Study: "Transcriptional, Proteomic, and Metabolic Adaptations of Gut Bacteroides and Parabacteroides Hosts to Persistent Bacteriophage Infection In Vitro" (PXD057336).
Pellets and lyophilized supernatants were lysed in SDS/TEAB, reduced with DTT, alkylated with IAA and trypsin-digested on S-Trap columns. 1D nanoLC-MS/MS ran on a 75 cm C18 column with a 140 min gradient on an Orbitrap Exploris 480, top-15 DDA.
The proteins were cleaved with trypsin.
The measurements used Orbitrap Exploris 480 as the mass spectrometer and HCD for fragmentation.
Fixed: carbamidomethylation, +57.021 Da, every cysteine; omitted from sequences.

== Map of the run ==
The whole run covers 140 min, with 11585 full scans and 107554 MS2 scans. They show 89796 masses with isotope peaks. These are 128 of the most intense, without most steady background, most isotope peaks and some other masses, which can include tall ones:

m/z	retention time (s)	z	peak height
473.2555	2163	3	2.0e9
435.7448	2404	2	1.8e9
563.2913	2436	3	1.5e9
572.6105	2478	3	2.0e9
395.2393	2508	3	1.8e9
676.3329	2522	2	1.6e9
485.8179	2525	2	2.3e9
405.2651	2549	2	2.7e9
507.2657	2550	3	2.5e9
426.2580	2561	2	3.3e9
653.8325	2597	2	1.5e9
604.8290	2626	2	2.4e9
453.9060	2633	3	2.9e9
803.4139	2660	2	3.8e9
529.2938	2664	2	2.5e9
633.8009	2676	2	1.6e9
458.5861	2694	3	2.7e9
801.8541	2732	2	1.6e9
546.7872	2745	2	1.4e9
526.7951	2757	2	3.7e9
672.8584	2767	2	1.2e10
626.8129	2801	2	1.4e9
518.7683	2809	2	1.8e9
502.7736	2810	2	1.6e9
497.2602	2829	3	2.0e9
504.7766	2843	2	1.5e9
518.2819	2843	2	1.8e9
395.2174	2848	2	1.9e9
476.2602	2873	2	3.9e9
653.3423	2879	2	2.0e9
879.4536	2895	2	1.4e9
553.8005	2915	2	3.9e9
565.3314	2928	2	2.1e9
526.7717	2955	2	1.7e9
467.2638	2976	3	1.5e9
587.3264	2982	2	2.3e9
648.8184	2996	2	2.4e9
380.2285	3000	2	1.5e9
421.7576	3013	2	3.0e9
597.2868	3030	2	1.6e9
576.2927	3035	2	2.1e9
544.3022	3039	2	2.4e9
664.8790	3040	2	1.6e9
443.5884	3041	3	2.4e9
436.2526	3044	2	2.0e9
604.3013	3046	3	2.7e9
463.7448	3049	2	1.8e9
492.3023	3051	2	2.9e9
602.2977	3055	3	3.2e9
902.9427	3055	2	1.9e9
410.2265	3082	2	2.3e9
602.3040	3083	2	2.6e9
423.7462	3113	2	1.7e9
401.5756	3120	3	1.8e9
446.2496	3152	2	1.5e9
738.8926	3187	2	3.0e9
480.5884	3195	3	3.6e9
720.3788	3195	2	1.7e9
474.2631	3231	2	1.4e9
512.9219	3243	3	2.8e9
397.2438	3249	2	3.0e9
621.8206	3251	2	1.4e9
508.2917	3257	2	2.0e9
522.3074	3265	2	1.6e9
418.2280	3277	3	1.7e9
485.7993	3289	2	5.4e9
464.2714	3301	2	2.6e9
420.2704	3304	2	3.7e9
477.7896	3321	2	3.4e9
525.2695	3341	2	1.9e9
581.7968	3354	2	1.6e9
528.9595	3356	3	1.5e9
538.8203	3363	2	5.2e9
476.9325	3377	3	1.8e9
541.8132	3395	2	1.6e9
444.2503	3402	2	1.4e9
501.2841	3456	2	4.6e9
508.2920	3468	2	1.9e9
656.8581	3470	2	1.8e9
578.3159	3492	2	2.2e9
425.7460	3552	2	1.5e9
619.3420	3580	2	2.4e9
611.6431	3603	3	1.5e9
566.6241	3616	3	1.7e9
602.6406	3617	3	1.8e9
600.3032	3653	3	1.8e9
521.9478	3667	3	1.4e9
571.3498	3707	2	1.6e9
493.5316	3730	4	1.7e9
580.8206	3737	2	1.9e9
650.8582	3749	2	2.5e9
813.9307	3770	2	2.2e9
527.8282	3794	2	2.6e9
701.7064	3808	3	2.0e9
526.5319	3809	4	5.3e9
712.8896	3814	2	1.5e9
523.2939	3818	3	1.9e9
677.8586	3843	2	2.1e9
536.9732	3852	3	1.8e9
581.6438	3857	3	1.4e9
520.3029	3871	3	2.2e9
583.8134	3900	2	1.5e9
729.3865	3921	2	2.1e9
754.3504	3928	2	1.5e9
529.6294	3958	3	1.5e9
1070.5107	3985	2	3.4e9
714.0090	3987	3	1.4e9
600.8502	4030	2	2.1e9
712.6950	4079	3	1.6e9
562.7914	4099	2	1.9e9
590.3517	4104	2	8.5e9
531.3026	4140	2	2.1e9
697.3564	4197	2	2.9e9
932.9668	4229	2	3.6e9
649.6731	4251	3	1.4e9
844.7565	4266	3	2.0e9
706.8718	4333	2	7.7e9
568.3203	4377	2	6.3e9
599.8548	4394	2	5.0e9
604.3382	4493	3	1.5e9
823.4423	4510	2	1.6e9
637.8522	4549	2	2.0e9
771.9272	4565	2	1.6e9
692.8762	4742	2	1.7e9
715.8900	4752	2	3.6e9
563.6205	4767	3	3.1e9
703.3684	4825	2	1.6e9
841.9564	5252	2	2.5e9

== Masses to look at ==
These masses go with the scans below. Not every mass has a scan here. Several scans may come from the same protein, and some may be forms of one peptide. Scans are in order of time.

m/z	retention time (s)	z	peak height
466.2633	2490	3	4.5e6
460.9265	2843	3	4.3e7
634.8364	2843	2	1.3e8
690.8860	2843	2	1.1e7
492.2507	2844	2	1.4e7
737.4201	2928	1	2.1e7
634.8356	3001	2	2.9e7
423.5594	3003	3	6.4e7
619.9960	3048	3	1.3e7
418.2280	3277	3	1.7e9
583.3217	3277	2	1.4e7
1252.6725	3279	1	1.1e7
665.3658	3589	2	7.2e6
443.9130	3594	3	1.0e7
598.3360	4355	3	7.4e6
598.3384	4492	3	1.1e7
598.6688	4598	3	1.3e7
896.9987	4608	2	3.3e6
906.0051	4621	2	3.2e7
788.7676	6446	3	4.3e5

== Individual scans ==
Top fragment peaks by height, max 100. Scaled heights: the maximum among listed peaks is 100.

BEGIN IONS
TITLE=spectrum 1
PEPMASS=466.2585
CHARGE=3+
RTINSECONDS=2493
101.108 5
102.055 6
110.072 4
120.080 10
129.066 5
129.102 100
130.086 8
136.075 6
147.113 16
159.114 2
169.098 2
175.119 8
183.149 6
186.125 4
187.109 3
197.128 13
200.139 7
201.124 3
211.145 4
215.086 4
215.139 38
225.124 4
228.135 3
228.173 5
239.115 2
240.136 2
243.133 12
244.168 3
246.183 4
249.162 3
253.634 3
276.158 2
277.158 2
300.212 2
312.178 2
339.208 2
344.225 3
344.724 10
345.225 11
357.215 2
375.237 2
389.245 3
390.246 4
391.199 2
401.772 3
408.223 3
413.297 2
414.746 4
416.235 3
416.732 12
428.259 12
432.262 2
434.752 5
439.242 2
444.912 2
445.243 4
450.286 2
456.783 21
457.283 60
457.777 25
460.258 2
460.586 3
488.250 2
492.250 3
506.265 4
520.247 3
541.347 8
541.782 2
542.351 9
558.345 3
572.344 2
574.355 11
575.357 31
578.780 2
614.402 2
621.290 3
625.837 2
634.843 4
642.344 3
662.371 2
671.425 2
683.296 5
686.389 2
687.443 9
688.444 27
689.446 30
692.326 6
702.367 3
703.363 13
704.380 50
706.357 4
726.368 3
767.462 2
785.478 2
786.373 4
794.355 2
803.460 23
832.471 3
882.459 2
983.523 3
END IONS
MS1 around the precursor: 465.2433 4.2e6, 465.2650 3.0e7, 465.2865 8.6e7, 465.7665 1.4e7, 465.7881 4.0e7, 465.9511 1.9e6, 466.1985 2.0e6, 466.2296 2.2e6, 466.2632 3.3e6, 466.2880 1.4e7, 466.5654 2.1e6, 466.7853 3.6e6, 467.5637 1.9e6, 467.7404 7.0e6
Annotated peaks:
147.113: y1
450.286: y3
726.368: y5
882.459: y7
492.250: y8 2+
634.843: y11 2+
572.344: b6
625.837: b11 2+
129.102: y1-H2O
130.086: y1-NH3
662.371: y5-CH4SO
249.162: b5-H2O 2+
101.108: a1
460.258: p-H2O 3+
460.586: p-NH3 3+
102.055: immonium E
120.080: immonium F
Top hit: KSVVTGVEM(ox)FRK
Conf.: 0.85
Source protein: Elongation factor Tu (tuf, A0A3E4L1Y0, Bacteroides intestinalis)

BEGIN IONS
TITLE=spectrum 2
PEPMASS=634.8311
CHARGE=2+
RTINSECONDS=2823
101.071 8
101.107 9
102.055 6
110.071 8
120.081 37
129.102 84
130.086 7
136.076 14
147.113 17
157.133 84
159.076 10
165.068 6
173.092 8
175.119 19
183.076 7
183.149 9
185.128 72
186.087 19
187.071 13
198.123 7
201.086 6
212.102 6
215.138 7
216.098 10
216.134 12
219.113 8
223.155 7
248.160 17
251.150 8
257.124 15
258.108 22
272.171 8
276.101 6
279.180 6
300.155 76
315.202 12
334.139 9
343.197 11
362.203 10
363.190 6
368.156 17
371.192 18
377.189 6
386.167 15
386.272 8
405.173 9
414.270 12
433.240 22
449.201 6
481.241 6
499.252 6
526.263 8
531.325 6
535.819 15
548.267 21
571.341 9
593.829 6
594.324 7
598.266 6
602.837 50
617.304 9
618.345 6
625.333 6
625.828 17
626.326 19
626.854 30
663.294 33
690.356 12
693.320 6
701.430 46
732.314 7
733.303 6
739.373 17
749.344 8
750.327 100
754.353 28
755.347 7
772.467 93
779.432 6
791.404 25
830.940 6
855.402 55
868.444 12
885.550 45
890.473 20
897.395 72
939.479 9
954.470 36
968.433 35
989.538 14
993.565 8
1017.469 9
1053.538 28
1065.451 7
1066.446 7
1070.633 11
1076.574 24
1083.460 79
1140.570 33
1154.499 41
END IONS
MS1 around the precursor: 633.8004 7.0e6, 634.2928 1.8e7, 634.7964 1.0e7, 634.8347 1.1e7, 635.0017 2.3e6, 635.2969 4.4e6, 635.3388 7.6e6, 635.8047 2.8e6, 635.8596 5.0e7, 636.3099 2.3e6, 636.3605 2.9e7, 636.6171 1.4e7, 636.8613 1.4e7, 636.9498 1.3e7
Annotated peaks:
175.119: y1
598.266: y4
754.353: y6
855.402: y7
954.470: y8
1053.538: y9
1140.570: y10
216.134: b2
315.202: b3
414.270: b4
690.356: y6-CH4SO
791.404: y7-CH4SO
890.473: y8-CH4SO
989.538: y9-CH4SO
1076.574: y10-CH4SO
198.123: b2-H2O
101.107: a1
386.272: a4
602.837: p-CH4SO 2+
625.828: p-H2O 2+
626.326: p-NH3 2+
102.055: immonium E
120.081: immonium F
Top hit: KSVVTGVEM(ox)FR
Conf.: 0.90
Source protein: Elongation factor Tu (tuf, A0A3E4L1Y0, Bacteroides intestinalis)
Another precursor seems to contribute: IADAFSNDANTK [z=2] - y1 147.113, b2 185.128, y2 248.160, b3 300.155, y3 362.203, b4 371.192, y4 433.240, y5 548.267, y7 749.344

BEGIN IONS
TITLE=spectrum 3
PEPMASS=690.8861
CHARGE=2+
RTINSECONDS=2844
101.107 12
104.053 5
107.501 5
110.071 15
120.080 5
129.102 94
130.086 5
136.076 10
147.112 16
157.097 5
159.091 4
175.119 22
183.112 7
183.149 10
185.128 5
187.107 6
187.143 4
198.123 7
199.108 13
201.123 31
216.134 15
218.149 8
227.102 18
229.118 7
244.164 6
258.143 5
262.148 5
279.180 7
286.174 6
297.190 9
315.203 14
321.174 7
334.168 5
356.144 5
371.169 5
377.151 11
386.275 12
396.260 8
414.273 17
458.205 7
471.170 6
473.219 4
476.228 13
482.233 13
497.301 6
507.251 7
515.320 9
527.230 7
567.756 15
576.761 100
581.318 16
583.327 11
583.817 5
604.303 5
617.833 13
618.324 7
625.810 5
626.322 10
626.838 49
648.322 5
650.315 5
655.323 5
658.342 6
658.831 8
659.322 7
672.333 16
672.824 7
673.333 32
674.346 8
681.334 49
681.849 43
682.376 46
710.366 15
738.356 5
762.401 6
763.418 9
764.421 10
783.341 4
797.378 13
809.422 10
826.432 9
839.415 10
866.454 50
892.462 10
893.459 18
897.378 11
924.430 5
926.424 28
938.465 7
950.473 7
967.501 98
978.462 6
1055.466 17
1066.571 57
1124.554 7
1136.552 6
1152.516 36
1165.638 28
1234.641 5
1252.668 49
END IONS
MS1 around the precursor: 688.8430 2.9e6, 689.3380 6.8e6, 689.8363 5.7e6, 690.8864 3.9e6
Relative to scan 1, the neutral mass is about 16.00 Da lighter. The peaks in common include that scan's y1. Shifted by that mass, divided by the ion's charge: scan 1's b11 2+ to 617.833, y5 to 710.366, y7 to 866.454, y11 2+ to 626.838.
Annotated peaks:
147.112: y1
581.318: y4
710.366: y5
866.454: y7
967.501: y8
1066.571: y9
1165.638: y10
583.327: y10 2+
1252.668: y11
626.838: y11 2+
216.134: b2
315.203: b3
414.273: b4
515.320: b5
617.833: b11 2+
129.102: y1-H2O
130.086: y1-NH3
950.473: y8-NH3
618.324: y11-NH3 2+
198.123: b2-H2O
199.108: b2-NH3
297.190: b3-H2O
396.260: b4-H2O
101.107: a1
386.275: a4
682.376: p-NH3 2+
258.143: internal VTG
286.174: internal SVV
104.053: immonium M
120.080: immonium F
Top hit: KSVVTGVEMFRK
Conf.: 0.99
Source protein: Elongation factor Tu (tuf, A0A3E4L1Y0, Bacteroides intestinalis)
Another precursor seems to contribute: EVPEEDTVGYSR [z=2] - y1 175.119, b2 229.118, y2 262.148, y4 482.233, y7 797.378, y8 926.424, y9 1055.466, y10 1152.516

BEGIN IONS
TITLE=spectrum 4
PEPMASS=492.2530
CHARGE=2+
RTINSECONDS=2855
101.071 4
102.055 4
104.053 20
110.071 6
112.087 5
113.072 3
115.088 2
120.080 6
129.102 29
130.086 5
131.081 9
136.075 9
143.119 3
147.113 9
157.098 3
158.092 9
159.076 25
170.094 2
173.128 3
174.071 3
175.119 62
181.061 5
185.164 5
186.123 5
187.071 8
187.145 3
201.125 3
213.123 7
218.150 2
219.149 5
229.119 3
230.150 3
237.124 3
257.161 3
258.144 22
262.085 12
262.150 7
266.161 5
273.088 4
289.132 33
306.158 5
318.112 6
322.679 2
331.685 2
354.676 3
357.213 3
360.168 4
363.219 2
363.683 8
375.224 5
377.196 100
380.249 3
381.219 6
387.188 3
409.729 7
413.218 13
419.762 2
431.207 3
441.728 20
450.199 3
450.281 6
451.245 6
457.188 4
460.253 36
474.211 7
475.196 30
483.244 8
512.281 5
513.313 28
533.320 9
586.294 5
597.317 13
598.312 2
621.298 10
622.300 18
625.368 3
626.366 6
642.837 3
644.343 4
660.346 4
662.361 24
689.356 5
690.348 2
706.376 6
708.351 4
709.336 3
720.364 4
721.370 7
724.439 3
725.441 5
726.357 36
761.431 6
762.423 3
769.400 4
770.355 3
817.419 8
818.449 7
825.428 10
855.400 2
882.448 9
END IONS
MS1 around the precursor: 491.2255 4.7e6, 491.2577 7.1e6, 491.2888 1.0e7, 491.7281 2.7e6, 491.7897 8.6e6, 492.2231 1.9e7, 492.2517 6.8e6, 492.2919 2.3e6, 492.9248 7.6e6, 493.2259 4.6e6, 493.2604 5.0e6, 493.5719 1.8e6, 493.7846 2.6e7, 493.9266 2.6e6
Compared with scan 1, this peptide measures about 413.26 Da lighter. Shared peaks include that scan's y1, y3, y5 and y7. Shifted by that mass: that scan's b6 to 159.076 (b2 here).
Annotated peaks:
147.113: y1
450.281: y3
597.317: y4
726.357: y5
363.683: y5 2+
825.428: y6
413.218: y6 2+
882.448: y7
441.728: y7 2+
159.076: b2
258.144: b3
387.188: b4
129.102: y1-H2O
130.086: y1-NH3
533.320: y4-CH4SO
662.361: y5-CH4SO
708.351: y5-H2O
709.336: y5-NH3
331.685: y5-CH4SO 2+
354.676: y5-H2O 2+
761.431: y6-CH4SO
381.219: y6-CH4SO 2+
818.449: y7-CH4SO
409.729: y7-CH4SO 2+
131.081: a2
230.150: a3
460.253: p-CH4SO 2+
483.244: p-H2O 2+
102.055: immonium E
104.053: immonium M
112.087: immonium R-NH3
120.080: immonium F
Top hit: TGVEM(ox)FRK
Conf.: 0.99
Source protein: Elongation factor Tu (tuf, A0A3E4L1Y0, Bacteroides intestinalis)

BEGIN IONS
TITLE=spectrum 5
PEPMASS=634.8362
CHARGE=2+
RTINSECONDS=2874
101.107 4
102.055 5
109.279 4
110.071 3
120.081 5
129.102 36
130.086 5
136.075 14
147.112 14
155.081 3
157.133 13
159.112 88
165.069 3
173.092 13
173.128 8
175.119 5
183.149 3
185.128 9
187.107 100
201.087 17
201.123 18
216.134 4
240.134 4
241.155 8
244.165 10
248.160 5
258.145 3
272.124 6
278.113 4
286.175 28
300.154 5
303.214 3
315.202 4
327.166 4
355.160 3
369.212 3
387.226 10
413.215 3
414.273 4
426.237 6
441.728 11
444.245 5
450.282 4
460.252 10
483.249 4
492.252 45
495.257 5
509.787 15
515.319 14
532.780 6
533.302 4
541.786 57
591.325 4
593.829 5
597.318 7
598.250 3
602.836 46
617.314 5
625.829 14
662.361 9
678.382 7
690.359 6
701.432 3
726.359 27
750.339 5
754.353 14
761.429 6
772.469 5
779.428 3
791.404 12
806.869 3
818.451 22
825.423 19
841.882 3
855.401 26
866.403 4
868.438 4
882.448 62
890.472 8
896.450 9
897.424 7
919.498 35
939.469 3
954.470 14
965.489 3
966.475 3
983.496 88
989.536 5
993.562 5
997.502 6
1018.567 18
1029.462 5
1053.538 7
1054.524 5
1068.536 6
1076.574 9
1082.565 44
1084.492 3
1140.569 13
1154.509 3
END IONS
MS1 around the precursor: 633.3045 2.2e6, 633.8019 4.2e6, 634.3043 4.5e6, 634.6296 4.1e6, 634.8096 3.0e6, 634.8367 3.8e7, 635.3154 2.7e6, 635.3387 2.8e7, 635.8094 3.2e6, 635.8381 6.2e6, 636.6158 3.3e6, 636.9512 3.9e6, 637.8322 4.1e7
Compared with scan 1, the neutral mass is about 128.10 Da lighter. Shared peaks include that scan's y1, y3, y5, y7 and y8 2+. Shifted by that mass: that scan's b6 to 444.245 (b5 here).
Annotated peaks:
147.112: y1
303.214: y2
450.282: y3
597.318: y4
726.359: y5
825.423: y6
413.215: y6 2+
882.448: y7
441.728: y7 2+
983.496: y8
492.252: y8 2+
1082.565: y9
541.786: y9 2+
591.325: y10 2+
187.107: b2
286.175: b3
387.226: b4
444.245: b5
129.102: y1-H2O
130.086: y1-NH3
662.361: y5-CH4SO
761.429: y6-CH4SO
818.451: y7-CH4SO
919.498: y8-CH4SO
965.489: y8-H2O
460.252: y8-CH4SO 2+
483.249: y8-H2O 2+
1018.567: y9-CH4SO
509.787: y9-CH4SO 2+
532.780: y9-H2O 2+
369.212: b4-H2O
426.237: b5-H2O
159.112: a2
602.836: p-CH4SO 2+
625.829: p-H2O 2+
173.128: internal VT-CO
201.123: internal VT
240.134: internal VTG-H2O
258.145: internal VTG
101.107: immonium K
102.055: immonium E
120.081: immonium F
Top hit: SVVTGVEM(ox)FRK
Conf.: 0.99
Source protein: Elongation factor Tu (tuf, A0A3E4L1Y0, Bacteroides intestinalis)

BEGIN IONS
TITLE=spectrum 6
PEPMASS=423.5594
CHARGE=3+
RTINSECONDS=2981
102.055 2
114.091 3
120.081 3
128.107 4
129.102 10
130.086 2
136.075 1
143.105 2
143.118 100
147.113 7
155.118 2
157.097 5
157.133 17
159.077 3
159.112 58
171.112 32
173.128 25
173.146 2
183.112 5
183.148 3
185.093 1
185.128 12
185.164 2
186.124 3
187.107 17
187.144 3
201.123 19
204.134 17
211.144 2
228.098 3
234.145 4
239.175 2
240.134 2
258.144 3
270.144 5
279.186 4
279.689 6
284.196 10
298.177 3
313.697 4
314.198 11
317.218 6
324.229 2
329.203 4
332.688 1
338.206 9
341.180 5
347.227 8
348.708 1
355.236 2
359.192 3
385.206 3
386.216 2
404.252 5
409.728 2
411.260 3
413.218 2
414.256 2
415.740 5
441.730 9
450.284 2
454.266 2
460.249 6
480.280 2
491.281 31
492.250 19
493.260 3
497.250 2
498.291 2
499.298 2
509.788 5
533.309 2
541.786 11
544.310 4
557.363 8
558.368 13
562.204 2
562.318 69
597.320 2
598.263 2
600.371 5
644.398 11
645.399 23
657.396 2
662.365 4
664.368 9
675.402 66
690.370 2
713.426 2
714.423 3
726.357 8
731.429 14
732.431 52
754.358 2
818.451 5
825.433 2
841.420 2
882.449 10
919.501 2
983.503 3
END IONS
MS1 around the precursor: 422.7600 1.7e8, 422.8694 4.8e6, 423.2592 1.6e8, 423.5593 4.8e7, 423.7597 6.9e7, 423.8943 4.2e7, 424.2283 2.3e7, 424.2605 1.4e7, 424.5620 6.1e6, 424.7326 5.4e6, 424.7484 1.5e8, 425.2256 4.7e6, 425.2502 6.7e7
Same neutral mass as scan 5, in a different charge state, but 2 min later. Shared peaks include scan 5's y5, y6, y6 2+, y7, y7 2+, y8, y8 2+ and y9 2+.
Annotated peaks:
147.113: y1
450.284: y3
597.320: y4
726.357: y5
825.433: y6
413.218: y6 2+
882.449: y7
441.730: y7 2+
983.503: y8
492.250: y8 2+
541.786: y9 2+
187.107: b2
129.102: y1-H2O
130.086: y1-NH3
662.365: y5-CH4SO
818.451: y7-CH4SO
409.728: y7-CH4SO 2+
919.501: y8-CH4SO
509.788: y9-CH4SO 2+
159.112: a2
102.055: immonium E
120.081: immonium F
Top hit: SVVTGVEM(ox)FRK
Conf.: 0.99
Source protein: Elongation factor Tu (tuf, A0A3E4L1Y0, Bacteroides intestinalis)

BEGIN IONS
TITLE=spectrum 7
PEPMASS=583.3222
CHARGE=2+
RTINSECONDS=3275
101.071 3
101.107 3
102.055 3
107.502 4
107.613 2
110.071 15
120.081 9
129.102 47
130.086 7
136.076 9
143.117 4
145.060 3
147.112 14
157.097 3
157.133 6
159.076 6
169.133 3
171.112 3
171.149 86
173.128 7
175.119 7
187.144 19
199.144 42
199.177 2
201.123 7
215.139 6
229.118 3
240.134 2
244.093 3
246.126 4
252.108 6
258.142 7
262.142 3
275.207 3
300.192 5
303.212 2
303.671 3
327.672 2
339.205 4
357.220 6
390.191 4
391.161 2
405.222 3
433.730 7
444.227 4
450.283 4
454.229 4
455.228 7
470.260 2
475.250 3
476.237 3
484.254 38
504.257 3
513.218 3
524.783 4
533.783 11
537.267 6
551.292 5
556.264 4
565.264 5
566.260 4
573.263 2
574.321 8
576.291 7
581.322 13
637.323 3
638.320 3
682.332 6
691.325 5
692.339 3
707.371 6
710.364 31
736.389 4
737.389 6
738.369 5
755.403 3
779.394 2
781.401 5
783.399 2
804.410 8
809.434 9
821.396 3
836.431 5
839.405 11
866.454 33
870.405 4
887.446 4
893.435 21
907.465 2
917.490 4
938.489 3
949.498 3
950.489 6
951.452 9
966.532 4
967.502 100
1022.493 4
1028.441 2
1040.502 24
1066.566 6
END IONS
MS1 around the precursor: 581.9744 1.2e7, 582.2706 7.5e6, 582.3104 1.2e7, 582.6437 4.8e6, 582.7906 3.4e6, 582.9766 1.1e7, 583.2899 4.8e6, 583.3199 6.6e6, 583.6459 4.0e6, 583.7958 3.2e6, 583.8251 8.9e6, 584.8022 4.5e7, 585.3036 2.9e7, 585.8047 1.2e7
Compared with scan 3, the neutral mass is about 215.13 Da lighter. Recurring here: scan 3's y1, y4, y5, y7, y8 and y9. Shifted by that mass: that scan's b4 to 199.144 (b2 here), b5 to 300.192 (b3 here).
Annotated peaks:
147.112: y1
303.212: y2
450.283: y3
581.322: y4
710.364: y5
809.434: y6
405.222: y6 2+
866.454: y7
433.730: y7 2+
967.502: y8
484.254: y8 2+
1066.566: y9
533.783: y9 2+
199.144: b2
300.192: b3
129.102: y1-H2O
130.086: y1-NH3
949.498: y8-H2O
475.250: y8-H2O 2+
524.783: y9-H2O 2+
339.205: b4-H2O
171.149: a2
574.321: p-H2O 2+
157.097: internal GV
159.076: internal TG
173.128: internal VT-CO
201.123: internal VT
229.118: internal VE
240.134: internal VTG-H2O
258.142: internal VTG
101.107: immonium K
102.055: immonium E
120.081: immonium F
Top hit: VVTGVEMFRK
Conf.: 0.99
Source protein: Elongation factor Tu (tuf, A0A3E4L1Y0, Bacteroides intestinalis)

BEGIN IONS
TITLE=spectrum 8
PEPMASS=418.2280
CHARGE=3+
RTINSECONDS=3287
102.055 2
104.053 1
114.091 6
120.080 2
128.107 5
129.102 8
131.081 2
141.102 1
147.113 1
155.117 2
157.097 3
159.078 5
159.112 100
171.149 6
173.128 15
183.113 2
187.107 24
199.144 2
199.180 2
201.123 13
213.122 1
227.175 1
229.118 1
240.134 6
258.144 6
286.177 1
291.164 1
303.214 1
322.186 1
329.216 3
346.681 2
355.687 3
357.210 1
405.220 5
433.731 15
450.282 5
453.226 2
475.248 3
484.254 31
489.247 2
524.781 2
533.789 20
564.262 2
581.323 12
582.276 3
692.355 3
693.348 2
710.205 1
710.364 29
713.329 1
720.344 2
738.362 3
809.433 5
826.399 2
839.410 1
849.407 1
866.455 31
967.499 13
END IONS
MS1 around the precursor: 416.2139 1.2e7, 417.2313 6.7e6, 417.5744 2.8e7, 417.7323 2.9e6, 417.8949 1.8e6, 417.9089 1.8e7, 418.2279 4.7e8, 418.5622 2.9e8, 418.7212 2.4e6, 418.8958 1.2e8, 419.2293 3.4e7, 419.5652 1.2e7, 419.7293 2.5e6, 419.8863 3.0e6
Compared with scan 6, this peptide measures about 15.99 Da lighter. The peaks in common include that scan's b2, y1 and y3. Moved by the same mass, divided by the ion's charge: that scan's y4 to 581.323, y5 to 710.364, y6 to 809.433, y6 2+ to 405.220, y7 to 866.455.
Annotated peaks:
147.113: y1
303.214: y2
450.282: y3
581.323: y4
291.164: y4 2+
710.364: y5
355.687: y5 2+
809.433: y6
405.220: y6 2+
866.455: y7
433.731: y7 2+
967.499: y8
484.254: y8 2+
533.789: y9 2+
187.107: b2
286.177: b3
129.102: y1-H2O
692.355: y5-H2O
346.681: y5-H2O 2+
475.248: y8-H2O 2+
524.781: y9-H2O 2+
159.112: a2
131.081: internal TG-CO
157.097: internal GV
159.078: internal TG
171.149: internal VV-CO
173.128: internal VT-CO
183.113: internal VT-H2O
199.144: internal VV
201.123: internal VT
229.118: internal VE
240.134: internal VTG-H2O
258.144: internal VTG
357.210: internal VVTG
564.262: internal EMFR
102.055: immonium E
104.053: immonium M
120.080: immonium F
Top hit: SVVTGVEMFRK
Conf.: 0.99
Source protein: Elongation factor Tu (tuf, A0A3E4L1Y0, Bacteroides intestinalis)

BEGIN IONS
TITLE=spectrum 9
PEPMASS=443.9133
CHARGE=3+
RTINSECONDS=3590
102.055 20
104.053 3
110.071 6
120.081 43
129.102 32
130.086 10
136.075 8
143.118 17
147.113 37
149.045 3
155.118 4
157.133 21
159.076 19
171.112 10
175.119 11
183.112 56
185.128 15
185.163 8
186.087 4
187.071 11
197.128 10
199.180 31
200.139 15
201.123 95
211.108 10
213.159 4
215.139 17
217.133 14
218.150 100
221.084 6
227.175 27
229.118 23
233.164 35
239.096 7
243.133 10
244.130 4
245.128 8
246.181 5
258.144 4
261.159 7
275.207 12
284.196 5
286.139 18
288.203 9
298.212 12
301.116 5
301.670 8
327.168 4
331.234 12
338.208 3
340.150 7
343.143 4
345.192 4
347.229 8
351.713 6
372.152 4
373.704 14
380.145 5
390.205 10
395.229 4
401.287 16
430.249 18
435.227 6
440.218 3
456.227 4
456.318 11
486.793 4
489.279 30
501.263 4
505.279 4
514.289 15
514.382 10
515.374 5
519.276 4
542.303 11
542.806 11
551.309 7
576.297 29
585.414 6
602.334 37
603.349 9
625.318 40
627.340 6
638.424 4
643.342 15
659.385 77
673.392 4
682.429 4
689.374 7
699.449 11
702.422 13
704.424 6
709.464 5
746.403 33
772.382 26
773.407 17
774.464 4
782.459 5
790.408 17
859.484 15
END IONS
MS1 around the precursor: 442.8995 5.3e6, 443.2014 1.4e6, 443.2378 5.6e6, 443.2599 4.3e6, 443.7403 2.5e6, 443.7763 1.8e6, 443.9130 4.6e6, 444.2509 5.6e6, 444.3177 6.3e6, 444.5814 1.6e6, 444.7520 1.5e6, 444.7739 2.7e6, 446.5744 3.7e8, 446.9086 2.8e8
Annotated peaks:
147.113: y1
275.207: y2
519.276: y4
576.297: y5
689.374: y6
345.192: y6 2+
746.403: y7
373.704: y7 2+
859.484: y8
430.249: y8 2+
486.793: y9 2+
551.309: y10 2+
229.118: b2
129.102: y1-H2O
130.086: y1-NH3
501.263: y4-H2O
542.303: y10-H2O 2+
211.108: b2-H2O
340.150: b3-H2O
102.055: a1
201.123: a2
284.196: internal ILG
542.806: y10-H2O 2+ isotope
Top hit: EVEILGLGEDKK
Conf.: 0.99
Source protein: Elongation factor Tu (tuf, A0A3E4L1Y0, Bacteroides intestinalis)

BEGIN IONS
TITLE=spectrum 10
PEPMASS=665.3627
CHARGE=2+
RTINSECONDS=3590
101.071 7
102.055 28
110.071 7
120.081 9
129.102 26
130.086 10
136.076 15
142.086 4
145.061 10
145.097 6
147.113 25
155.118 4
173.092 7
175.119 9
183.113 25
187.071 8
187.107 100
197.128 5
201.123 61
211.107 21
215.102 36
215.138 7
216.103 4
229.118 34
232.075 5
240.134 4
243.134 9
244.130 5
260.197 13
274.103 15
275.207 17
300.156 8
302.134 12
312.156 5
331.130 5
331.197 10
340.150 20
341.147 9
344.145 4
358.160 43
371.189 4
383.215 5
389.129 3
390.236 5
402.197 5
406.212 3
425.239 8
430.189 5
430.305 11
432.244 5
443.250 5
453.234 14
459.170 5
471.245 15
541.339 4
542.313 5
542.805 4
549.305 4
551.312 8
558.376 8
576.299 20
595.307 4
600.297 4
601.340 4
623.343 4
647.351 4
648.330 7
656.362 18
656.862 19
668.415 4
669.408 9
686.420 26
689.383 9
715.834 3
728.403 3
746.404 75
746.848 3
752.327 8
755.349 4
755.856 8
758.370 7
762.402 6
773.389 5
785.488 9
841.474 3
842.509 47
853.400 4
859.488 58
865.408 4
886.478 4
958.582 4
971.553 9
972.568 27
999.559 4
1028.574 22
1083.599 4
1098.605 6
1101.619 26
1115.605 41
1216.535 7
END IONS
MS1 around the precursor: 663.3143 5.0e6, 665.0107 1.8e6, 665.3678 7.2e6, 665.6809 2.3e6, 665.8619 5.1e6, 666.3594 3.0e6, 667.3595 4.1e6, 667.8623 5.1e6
The same neutral mass as scan 9, at another charge and at about the same time. The peaks in common include scan 9's b2, y1, y2, y5, y6, y7, y8 and y10 2+.
Annotated peaks:
147.113: y1
275.207: y2
390.236: y3
576.299: y5
689.383: y6
746.404: y7
859.488: y8
972.568: y9
1101.619: y10
551.312: y10 2+
229.118: b2
358.160: b3
471.245: b4
129.102: y1-H2O
130.086: y1-NH3
841.474: y8-H2O
1083.599: y10-H2O
211.107: b2-H2O
340.150: b3-H2O
453.234: b4-H2O
623.343: b6-H2O
102.055: a1
201.123: a2
443.250: a4
656.362: p-H2O 2+
187.071: internal GE
215.138: internal EI-CO
243.134: internal EI
244.130: internal DK
300.156: internal LGE
656.862: p-H2O 2+ isotope
Top hit: EVEILGLGEDKK
Conf.: 0.99
Source protein: Elongation factor Tu (tuf, A0A3E4L1Y0, Bacteroides intestinalis)

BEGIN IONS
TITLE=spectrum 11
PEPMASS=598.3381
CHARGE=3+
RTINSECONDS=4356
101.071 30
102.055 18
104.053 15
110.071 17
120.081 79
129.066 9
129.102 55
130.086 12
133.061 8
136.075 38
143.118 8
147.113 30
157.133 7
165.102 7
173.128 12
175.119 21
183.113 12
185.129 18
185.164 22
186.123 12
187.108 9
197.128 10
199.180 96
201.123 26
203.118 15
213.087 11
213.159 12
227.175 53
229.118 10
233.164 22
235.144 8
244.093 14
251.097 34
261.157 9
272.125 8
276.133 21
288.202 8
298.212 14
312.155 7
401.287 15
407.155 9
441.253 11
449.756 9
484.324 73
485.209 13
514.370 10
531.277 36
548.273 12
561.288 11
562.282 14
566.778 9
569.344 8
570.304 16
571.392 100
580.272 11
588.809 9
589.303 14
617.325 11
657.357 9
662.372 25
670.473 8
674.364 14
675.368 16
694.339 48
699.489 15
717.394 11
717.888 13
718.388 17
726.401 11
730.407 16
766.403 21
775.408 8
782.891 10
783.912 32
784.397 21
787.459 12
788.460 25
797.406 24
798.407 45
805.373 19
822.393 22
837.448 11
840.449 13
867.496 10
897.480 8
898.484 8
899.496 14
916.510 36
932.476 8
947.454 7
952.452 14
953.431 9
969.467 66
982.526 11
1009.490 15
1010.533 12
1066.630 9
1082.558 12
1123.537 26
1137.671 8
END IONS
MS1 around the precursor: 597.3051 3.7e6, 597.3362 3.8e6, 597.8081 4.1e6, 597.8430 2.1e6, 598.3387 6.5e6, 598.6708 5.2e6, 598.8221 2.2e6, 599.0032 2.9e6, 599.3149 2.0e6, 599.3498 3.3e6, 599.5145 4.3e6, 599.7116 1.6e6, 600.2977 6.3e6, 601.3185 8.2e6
Annotated peaks:
175.119: y1
288.202: y2
401.287: y3
514.370: y4
571.392: y5
766.403: b7
837.448: b8
1009.490: b10
1123.537: b11
562.282: b11 2+
570.304: y11-NH3 2+
101.071: immonium Q
102.055: immonium E
Top hit: KLLD(-h2o)QGEAGDNVGLLLR
Conf.: 0.25
Runners-up: KLLDQGE(-h2o)AGDNVGLLLR (0.10)
Source protein: Elongation factor Tu (tuf, A0A3E4L1Y0, Bacteroides intestinalis), if the peptide is right

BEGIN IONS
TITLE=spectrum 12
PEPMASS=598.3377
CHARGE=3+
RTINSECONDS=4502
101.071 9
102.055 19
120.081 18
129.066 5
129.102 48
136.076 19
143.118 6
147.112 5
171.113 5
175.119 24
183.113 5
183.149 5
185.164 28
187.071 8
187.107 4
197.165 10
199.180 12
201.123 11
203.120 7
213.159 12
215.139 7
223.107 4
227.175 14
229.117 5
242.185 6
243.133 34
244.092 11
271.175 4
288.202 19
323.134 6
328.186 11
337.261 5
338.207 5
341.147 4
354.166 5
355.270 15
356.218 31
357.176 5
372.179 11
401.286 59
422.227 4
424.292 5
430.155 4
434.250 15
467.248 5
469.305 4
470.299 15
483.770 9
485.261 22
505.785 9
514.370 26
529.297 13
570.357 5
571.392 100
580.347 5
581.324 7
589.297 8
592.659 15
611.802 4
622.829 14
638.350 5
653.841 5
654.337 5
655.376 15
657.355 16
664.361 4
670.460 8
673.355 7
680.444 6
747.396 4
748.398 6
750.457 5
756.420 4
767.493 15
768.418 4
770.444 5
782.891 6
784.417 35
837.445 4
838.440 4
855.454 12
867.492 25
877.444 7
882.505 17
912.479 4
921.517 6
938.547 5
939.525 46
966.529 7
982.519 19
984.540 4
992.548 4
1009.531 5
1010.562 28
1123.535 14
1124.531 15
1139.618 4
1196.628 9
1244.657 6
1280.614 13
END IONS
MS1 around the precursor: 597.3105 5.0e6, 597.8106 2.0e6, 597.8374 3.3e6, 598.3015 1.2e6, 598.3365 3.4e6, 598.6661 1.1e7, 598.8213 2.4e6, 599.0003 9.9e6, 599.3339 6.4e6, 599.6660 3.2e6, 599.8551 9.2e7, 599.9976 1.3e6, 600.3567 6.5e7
Annotated peaks:
175.119: y1
288.202: y2
401.286: y3
514.370: y4
571.392: y5
670.460: y6
938.547: y9
242.185: b2
355.270: b3
470.299: b4
655.376: b6
784.417: b7
855.454: b8
912.479: b9
1123.535: b11
611.802: b12 2+
271.175: y2-NH3
921.517: y9-NH3
992.548: y10-NH3
653.841: y13-NH3 2+
337.261: b3-H2O
580.347: b5-H2O
581.324: b5-NH3
638.350: b6-NH3
837.445: b8-H2O
756.420: a7
592.659: p-NH3 3+
357.176: internal LDQ
430.155: internal DQGE
101.071: immonium Q
102.055: immonium E
654.337: y13-NH3 2+ isotope
1124.531: b11 isotope
Top hit: KLLDQGEAGD(-h2o)NVGLLLR
Conf.: 0.85
Source protein: Elongation factor Tu (tuf, A0A3E4L1Y0, Bacteroides intestinalis)

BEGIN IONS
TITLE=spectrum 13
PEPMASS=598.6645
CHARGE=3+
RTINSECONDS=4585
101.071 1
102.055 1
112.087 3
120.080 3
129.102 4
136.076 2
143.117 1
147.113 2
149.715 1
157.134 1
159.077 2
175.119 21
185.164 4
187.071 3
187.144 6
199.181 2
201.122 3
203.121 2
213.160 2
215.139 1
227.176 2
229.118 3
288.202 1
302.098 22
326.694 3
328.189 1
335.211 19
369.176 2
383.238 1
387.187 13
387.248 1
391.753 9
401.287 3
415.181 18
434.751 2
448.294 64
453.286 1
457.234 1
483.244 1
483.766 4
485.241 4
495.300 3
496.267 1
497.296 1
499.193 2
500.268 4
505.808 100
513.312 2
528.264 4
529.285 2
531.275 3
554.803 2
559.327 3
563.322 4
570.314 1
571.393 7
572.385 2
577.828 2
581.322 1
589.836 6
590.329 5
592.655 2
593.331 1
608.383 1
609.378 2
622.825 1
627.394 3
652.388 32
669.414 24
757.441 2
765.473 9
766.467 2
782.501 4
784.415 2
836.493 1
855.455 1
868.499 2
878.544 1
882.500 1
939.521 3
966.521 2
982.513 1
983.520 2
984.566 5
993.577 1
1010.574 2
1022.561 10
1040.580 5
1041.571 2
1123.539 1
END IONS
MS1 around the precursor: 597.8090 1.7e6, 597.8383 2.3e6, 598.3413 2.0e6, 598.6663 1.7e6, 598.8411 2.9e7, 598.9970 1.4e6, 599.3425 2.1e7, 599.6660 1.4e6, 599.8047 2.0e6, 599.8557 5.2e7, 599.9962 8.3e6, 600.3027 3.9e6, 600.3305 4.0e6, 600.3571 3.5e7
Annotated peaks: no assignments
Top hit: no reliable match

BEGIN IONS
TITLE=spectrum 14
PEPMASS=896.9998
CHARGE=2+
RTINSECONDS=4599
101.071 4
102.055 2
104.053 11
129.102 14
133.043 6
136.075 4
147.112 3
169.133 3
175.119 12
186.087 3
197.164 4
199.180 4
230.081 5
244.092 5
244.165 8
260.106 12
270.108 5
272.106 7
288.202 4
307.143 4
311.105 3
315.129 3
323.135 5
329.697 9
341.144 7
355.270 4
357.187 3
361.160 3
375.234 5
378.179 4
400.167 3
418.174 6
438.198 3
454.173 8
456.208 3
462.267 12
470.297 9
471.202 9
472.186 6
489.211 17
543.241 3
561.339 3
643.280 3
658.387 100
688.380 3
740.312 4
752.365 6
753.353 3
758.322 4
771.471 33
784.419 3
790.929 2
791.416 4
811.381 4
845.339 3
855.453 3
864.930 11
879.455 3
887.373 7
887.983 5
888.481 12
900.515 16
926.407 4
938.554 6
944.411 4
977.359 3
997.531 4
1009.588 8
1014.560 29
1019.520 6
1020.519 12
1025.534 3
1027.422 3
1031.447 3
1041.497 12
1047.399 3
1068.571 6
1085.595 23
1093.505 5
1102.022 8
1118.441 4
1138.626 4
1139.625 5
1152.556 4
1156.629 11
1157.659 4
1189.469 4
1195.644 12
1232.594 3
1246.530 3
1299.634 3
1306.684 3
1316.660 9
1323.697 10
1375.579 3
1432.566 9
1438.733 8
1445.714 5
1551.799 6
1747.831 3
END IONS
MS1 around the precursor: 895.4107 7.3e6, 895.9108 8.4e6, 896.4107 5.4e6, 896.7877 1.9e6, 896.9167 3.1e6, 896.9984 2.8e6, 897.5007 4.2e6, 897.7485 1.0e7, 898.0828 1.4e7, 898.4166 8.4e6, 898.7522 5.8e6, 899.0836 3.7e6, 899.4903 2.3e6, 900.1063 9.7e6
Annotated peaks:
175.119: y1
288.202: y2
938.554: y9
1009.588: y10
1138.626: y11
1195.644: y12
1323.697: y13
1438.733: y14
1551.799: y15
355.270: b3
470.297: b4
784.419: b7
855.453: b8
1306.684: y13-NH3
887.983: p-H2O 2+
888.481: p-NH3 2+
101.071: immonium Q
102.055: immonium E
1139.625: y11 isotope
Top hit: KLLDQGEAGD(-h2o)NVGLLLR
Conf.: 0.35
Source protein: Elongation factor Tu (tuf, A0A3E4L1Y0, Bacteroides intestinalis), if the peptide is right

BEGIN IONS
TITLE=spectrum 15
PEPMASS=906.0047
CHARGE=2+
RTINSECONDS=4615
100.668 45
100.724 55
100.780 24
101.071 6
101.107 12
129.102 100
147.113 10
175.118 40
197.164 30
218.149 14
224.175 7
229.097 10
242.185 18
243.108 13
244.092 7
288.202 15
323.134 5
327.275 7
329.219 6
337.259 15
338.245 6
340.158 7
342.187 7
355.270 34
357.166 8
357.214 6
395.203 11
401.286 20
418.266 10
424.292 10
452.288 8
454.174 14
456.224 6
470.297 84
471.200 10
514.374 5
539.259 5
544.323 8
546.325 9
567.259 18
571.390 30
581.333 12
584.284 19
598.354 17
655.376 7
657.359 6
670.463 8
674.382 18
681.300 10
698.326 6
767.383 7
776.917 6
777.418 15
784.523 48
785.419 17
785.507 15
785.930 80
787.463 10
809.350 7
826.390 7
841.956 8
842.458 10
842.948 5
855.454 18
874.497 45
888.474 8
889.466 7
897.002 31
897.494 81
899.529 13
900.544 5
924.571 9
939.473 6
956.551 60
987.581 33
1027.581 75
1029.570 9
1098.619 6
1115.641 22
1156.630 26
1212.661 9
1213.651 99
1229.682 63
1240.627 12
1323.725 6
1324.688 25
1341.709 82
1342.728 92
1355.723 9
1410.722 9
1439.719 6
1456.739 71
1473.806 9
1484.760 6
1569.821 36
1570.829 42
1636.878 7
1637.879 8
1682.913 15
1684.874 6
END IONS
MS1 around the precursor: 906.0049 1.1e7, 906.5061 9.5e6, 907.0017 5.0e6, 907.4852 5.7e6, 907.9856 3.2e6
Against scan 12, the neutral mass is about 18.00 Da heavier. Recurring here: that scan's b6, b8, y1, y2, y3, y4, y5 and y6. Moved by the same mass: that scan's y9 to 956.551.
Annotated peaks:
175.118: y1
288.202: y2
401.286: y3
514.374: y4
571.390: y5
670.463: y6
899.529: y8
956.551: y9
1027.581: y10
1156.630: y11
1213.651: y12
1341.709: y13
1456.739: y14
1569.821: y15
785.419: y15 2+
1682.913: y16
841.956: y16 2+
242.185: b2
355.270: b3
470.297: b4
598.354: b5
655.376: b6
855.454: b8
1410.722: b14
1636.878: b16
1324.688: y13-NH3
1439.719: y14-NH3
224.175: b2-H2O
337.259: b3-H2O
338.245: b3-NH3
452.288: b4-H2O
581.333: b5-NH3
101.107: a1
327.275: a3
897.002: p-H2O 2+
897.494: p-NH3 2+
244.092: internal DQ
101.071: immonium Q
842.458: y16 2+ isotope
1570.829: y15 isotope
1637.879: b16 isotope
Top hit: KLLDQGEAGDNVGLLLR
Conf.: 0.99
Source protein: Elongation factor Tu (tuf, A0A3E4L1Y0, Bacteroides intestinalis)

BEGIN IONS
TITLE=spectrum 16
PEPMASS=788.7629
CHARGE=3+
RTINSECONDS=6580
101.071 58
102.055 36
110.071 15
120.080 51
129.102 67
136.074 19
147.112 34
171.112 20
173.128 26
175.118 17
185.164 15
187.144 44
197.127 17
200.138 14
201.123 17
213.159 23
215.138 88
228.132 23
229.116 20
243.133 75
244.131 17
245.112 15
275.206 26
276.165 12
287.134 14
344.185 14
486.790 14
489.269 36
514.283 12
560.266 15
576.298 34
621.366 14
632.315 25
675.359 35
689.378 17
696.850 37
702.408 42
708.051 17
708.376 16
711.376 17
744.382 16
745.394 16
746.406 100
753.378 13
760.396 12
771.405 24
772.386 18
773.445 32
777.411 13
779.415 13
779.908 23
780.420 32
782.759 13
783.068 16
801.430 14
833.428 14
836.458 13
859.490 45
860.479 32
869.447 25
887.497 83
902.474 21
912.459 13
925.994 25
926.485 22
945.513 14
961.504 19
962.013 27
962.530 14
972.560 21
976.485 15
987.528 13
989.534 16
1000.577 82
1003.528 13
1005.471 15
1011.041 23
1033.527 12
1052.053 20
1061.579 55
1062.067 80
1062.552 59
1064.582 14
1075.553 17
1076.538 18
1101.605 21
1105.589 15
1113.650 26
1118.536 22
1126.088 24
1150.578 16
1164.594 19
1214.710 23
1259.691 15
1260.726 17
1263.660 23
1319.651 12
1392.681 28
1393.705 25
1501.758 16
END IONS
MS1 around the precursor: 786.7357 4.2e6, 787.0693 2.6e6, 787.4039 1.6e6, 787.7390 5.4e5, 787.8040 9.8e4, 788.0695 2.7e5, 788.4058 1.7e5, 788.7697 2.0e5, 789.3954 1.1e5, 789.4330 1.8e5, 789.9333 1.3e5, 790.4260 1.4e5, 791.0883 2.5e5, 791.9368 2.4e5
Relative to scan 9, this peptide measures about 1034.55 Da heavier. Shared peaks include that scan's y1, y2, y5, y6, y7, y8 and y9 2+. Shifted by that mass: that scan's b2 to 1263.660 (b12 here).
Annotated peaks:
147.112: y1
275.206: y2
576.298: y5
689.378: y6
746.406: y7
859.490: y8
972.560: y9
486.790: y9 2+
1101.605: y10
1501.758: y14
869.447: y16 2+
925.994: y17 2+
1011.041: y19 2+
1061.579: y20 2+
708.051: y20 3+
1126.088: y21 2+
243.133: b2
344.185: b3
514.283: b5
1164.594: b11
1263.660: b12
1392.681: b13
696.850: b13 2+
753.378: b14 2+
129.102: y1-H2O
744.382: b14-H2O 2+
215.138: a2
782.759: p-H2O 3+
783.068: p-NH3 3+
228.132: internal GLG
102.055: immonium E
110.071: immonium H
Top hit: IETGIIHVGDEVEILGLGEDKK
Conf.: 0.99
Source protein: Elongation factor Tu (tuf, A0A3E4L1Y0, Bacteroides intestinalis)
Another precursor seems to contribute: FSETLLNAAELITR [z=2] - y1 175.118, y2 276.165, y6 702.408, y7 773.445, y9 1000.577, y10 1113.650, y11 1214.710

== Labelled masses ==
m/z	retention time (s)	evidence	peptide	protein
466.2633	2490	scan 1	KSVVTGVEM(ox)FRK	tuf
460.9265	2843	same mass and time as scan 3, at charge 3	KSVVTGVEMFRK	tuf
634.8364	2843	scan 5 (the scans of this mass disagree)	SVVTGVEM(ox)FRK	tuf
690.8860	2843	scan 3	KSVVTGVEMFRK	tuf
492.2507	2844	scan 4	TGVEM(ox)FRK	tuf
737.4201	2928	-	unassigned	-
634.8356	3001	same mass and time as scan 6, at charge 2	SVVTGVEM(ox)FRK	tuf
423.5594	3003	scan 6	SVVTGVEM(ox)FRK	tuf
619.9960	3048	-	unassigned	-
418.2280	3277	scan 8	SVVTGVEMFRK	tuf
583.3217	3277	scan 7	VVTGVEMFRK	tuf
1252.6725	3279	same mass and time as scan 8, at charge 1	SVVTGVEMFRK	tuf
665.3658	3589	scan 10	EVEILGLGEDKK	tuf
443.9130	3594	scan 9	EVEILGLGEDKK	tuf
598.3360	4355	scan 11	KLLD(-h2o)QGEAGDNVGLLLR (only a guess)	tuf, if the peptide is right
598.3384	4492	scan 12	KLLDQGEAGD(-h2o)NVGLLLR	tuf
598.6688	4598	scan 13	unassigned	-
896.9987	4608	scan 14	KLLDQGEAGD(-h2o)NVGLLLR (only a guess)	tuf, if the peptide is right
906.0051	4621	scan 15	KLLDQGEAGDNVGLLLR	tuf
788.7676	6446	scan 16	IETGIIHVGDEVEILGLGEDKK	tuf

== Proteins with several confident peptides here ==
- Scans 1, 2, 3, 4, 5, 6, 7, 8, 9, 10, 12, 15 and 16: 8 peptides of Elongation factor Tu (tuf, A0A3E4L1Y0, Bacteroides intestinalis). These scans cover residues 232-280 of its 394 residues. Scans 11 and 14 may belong here too.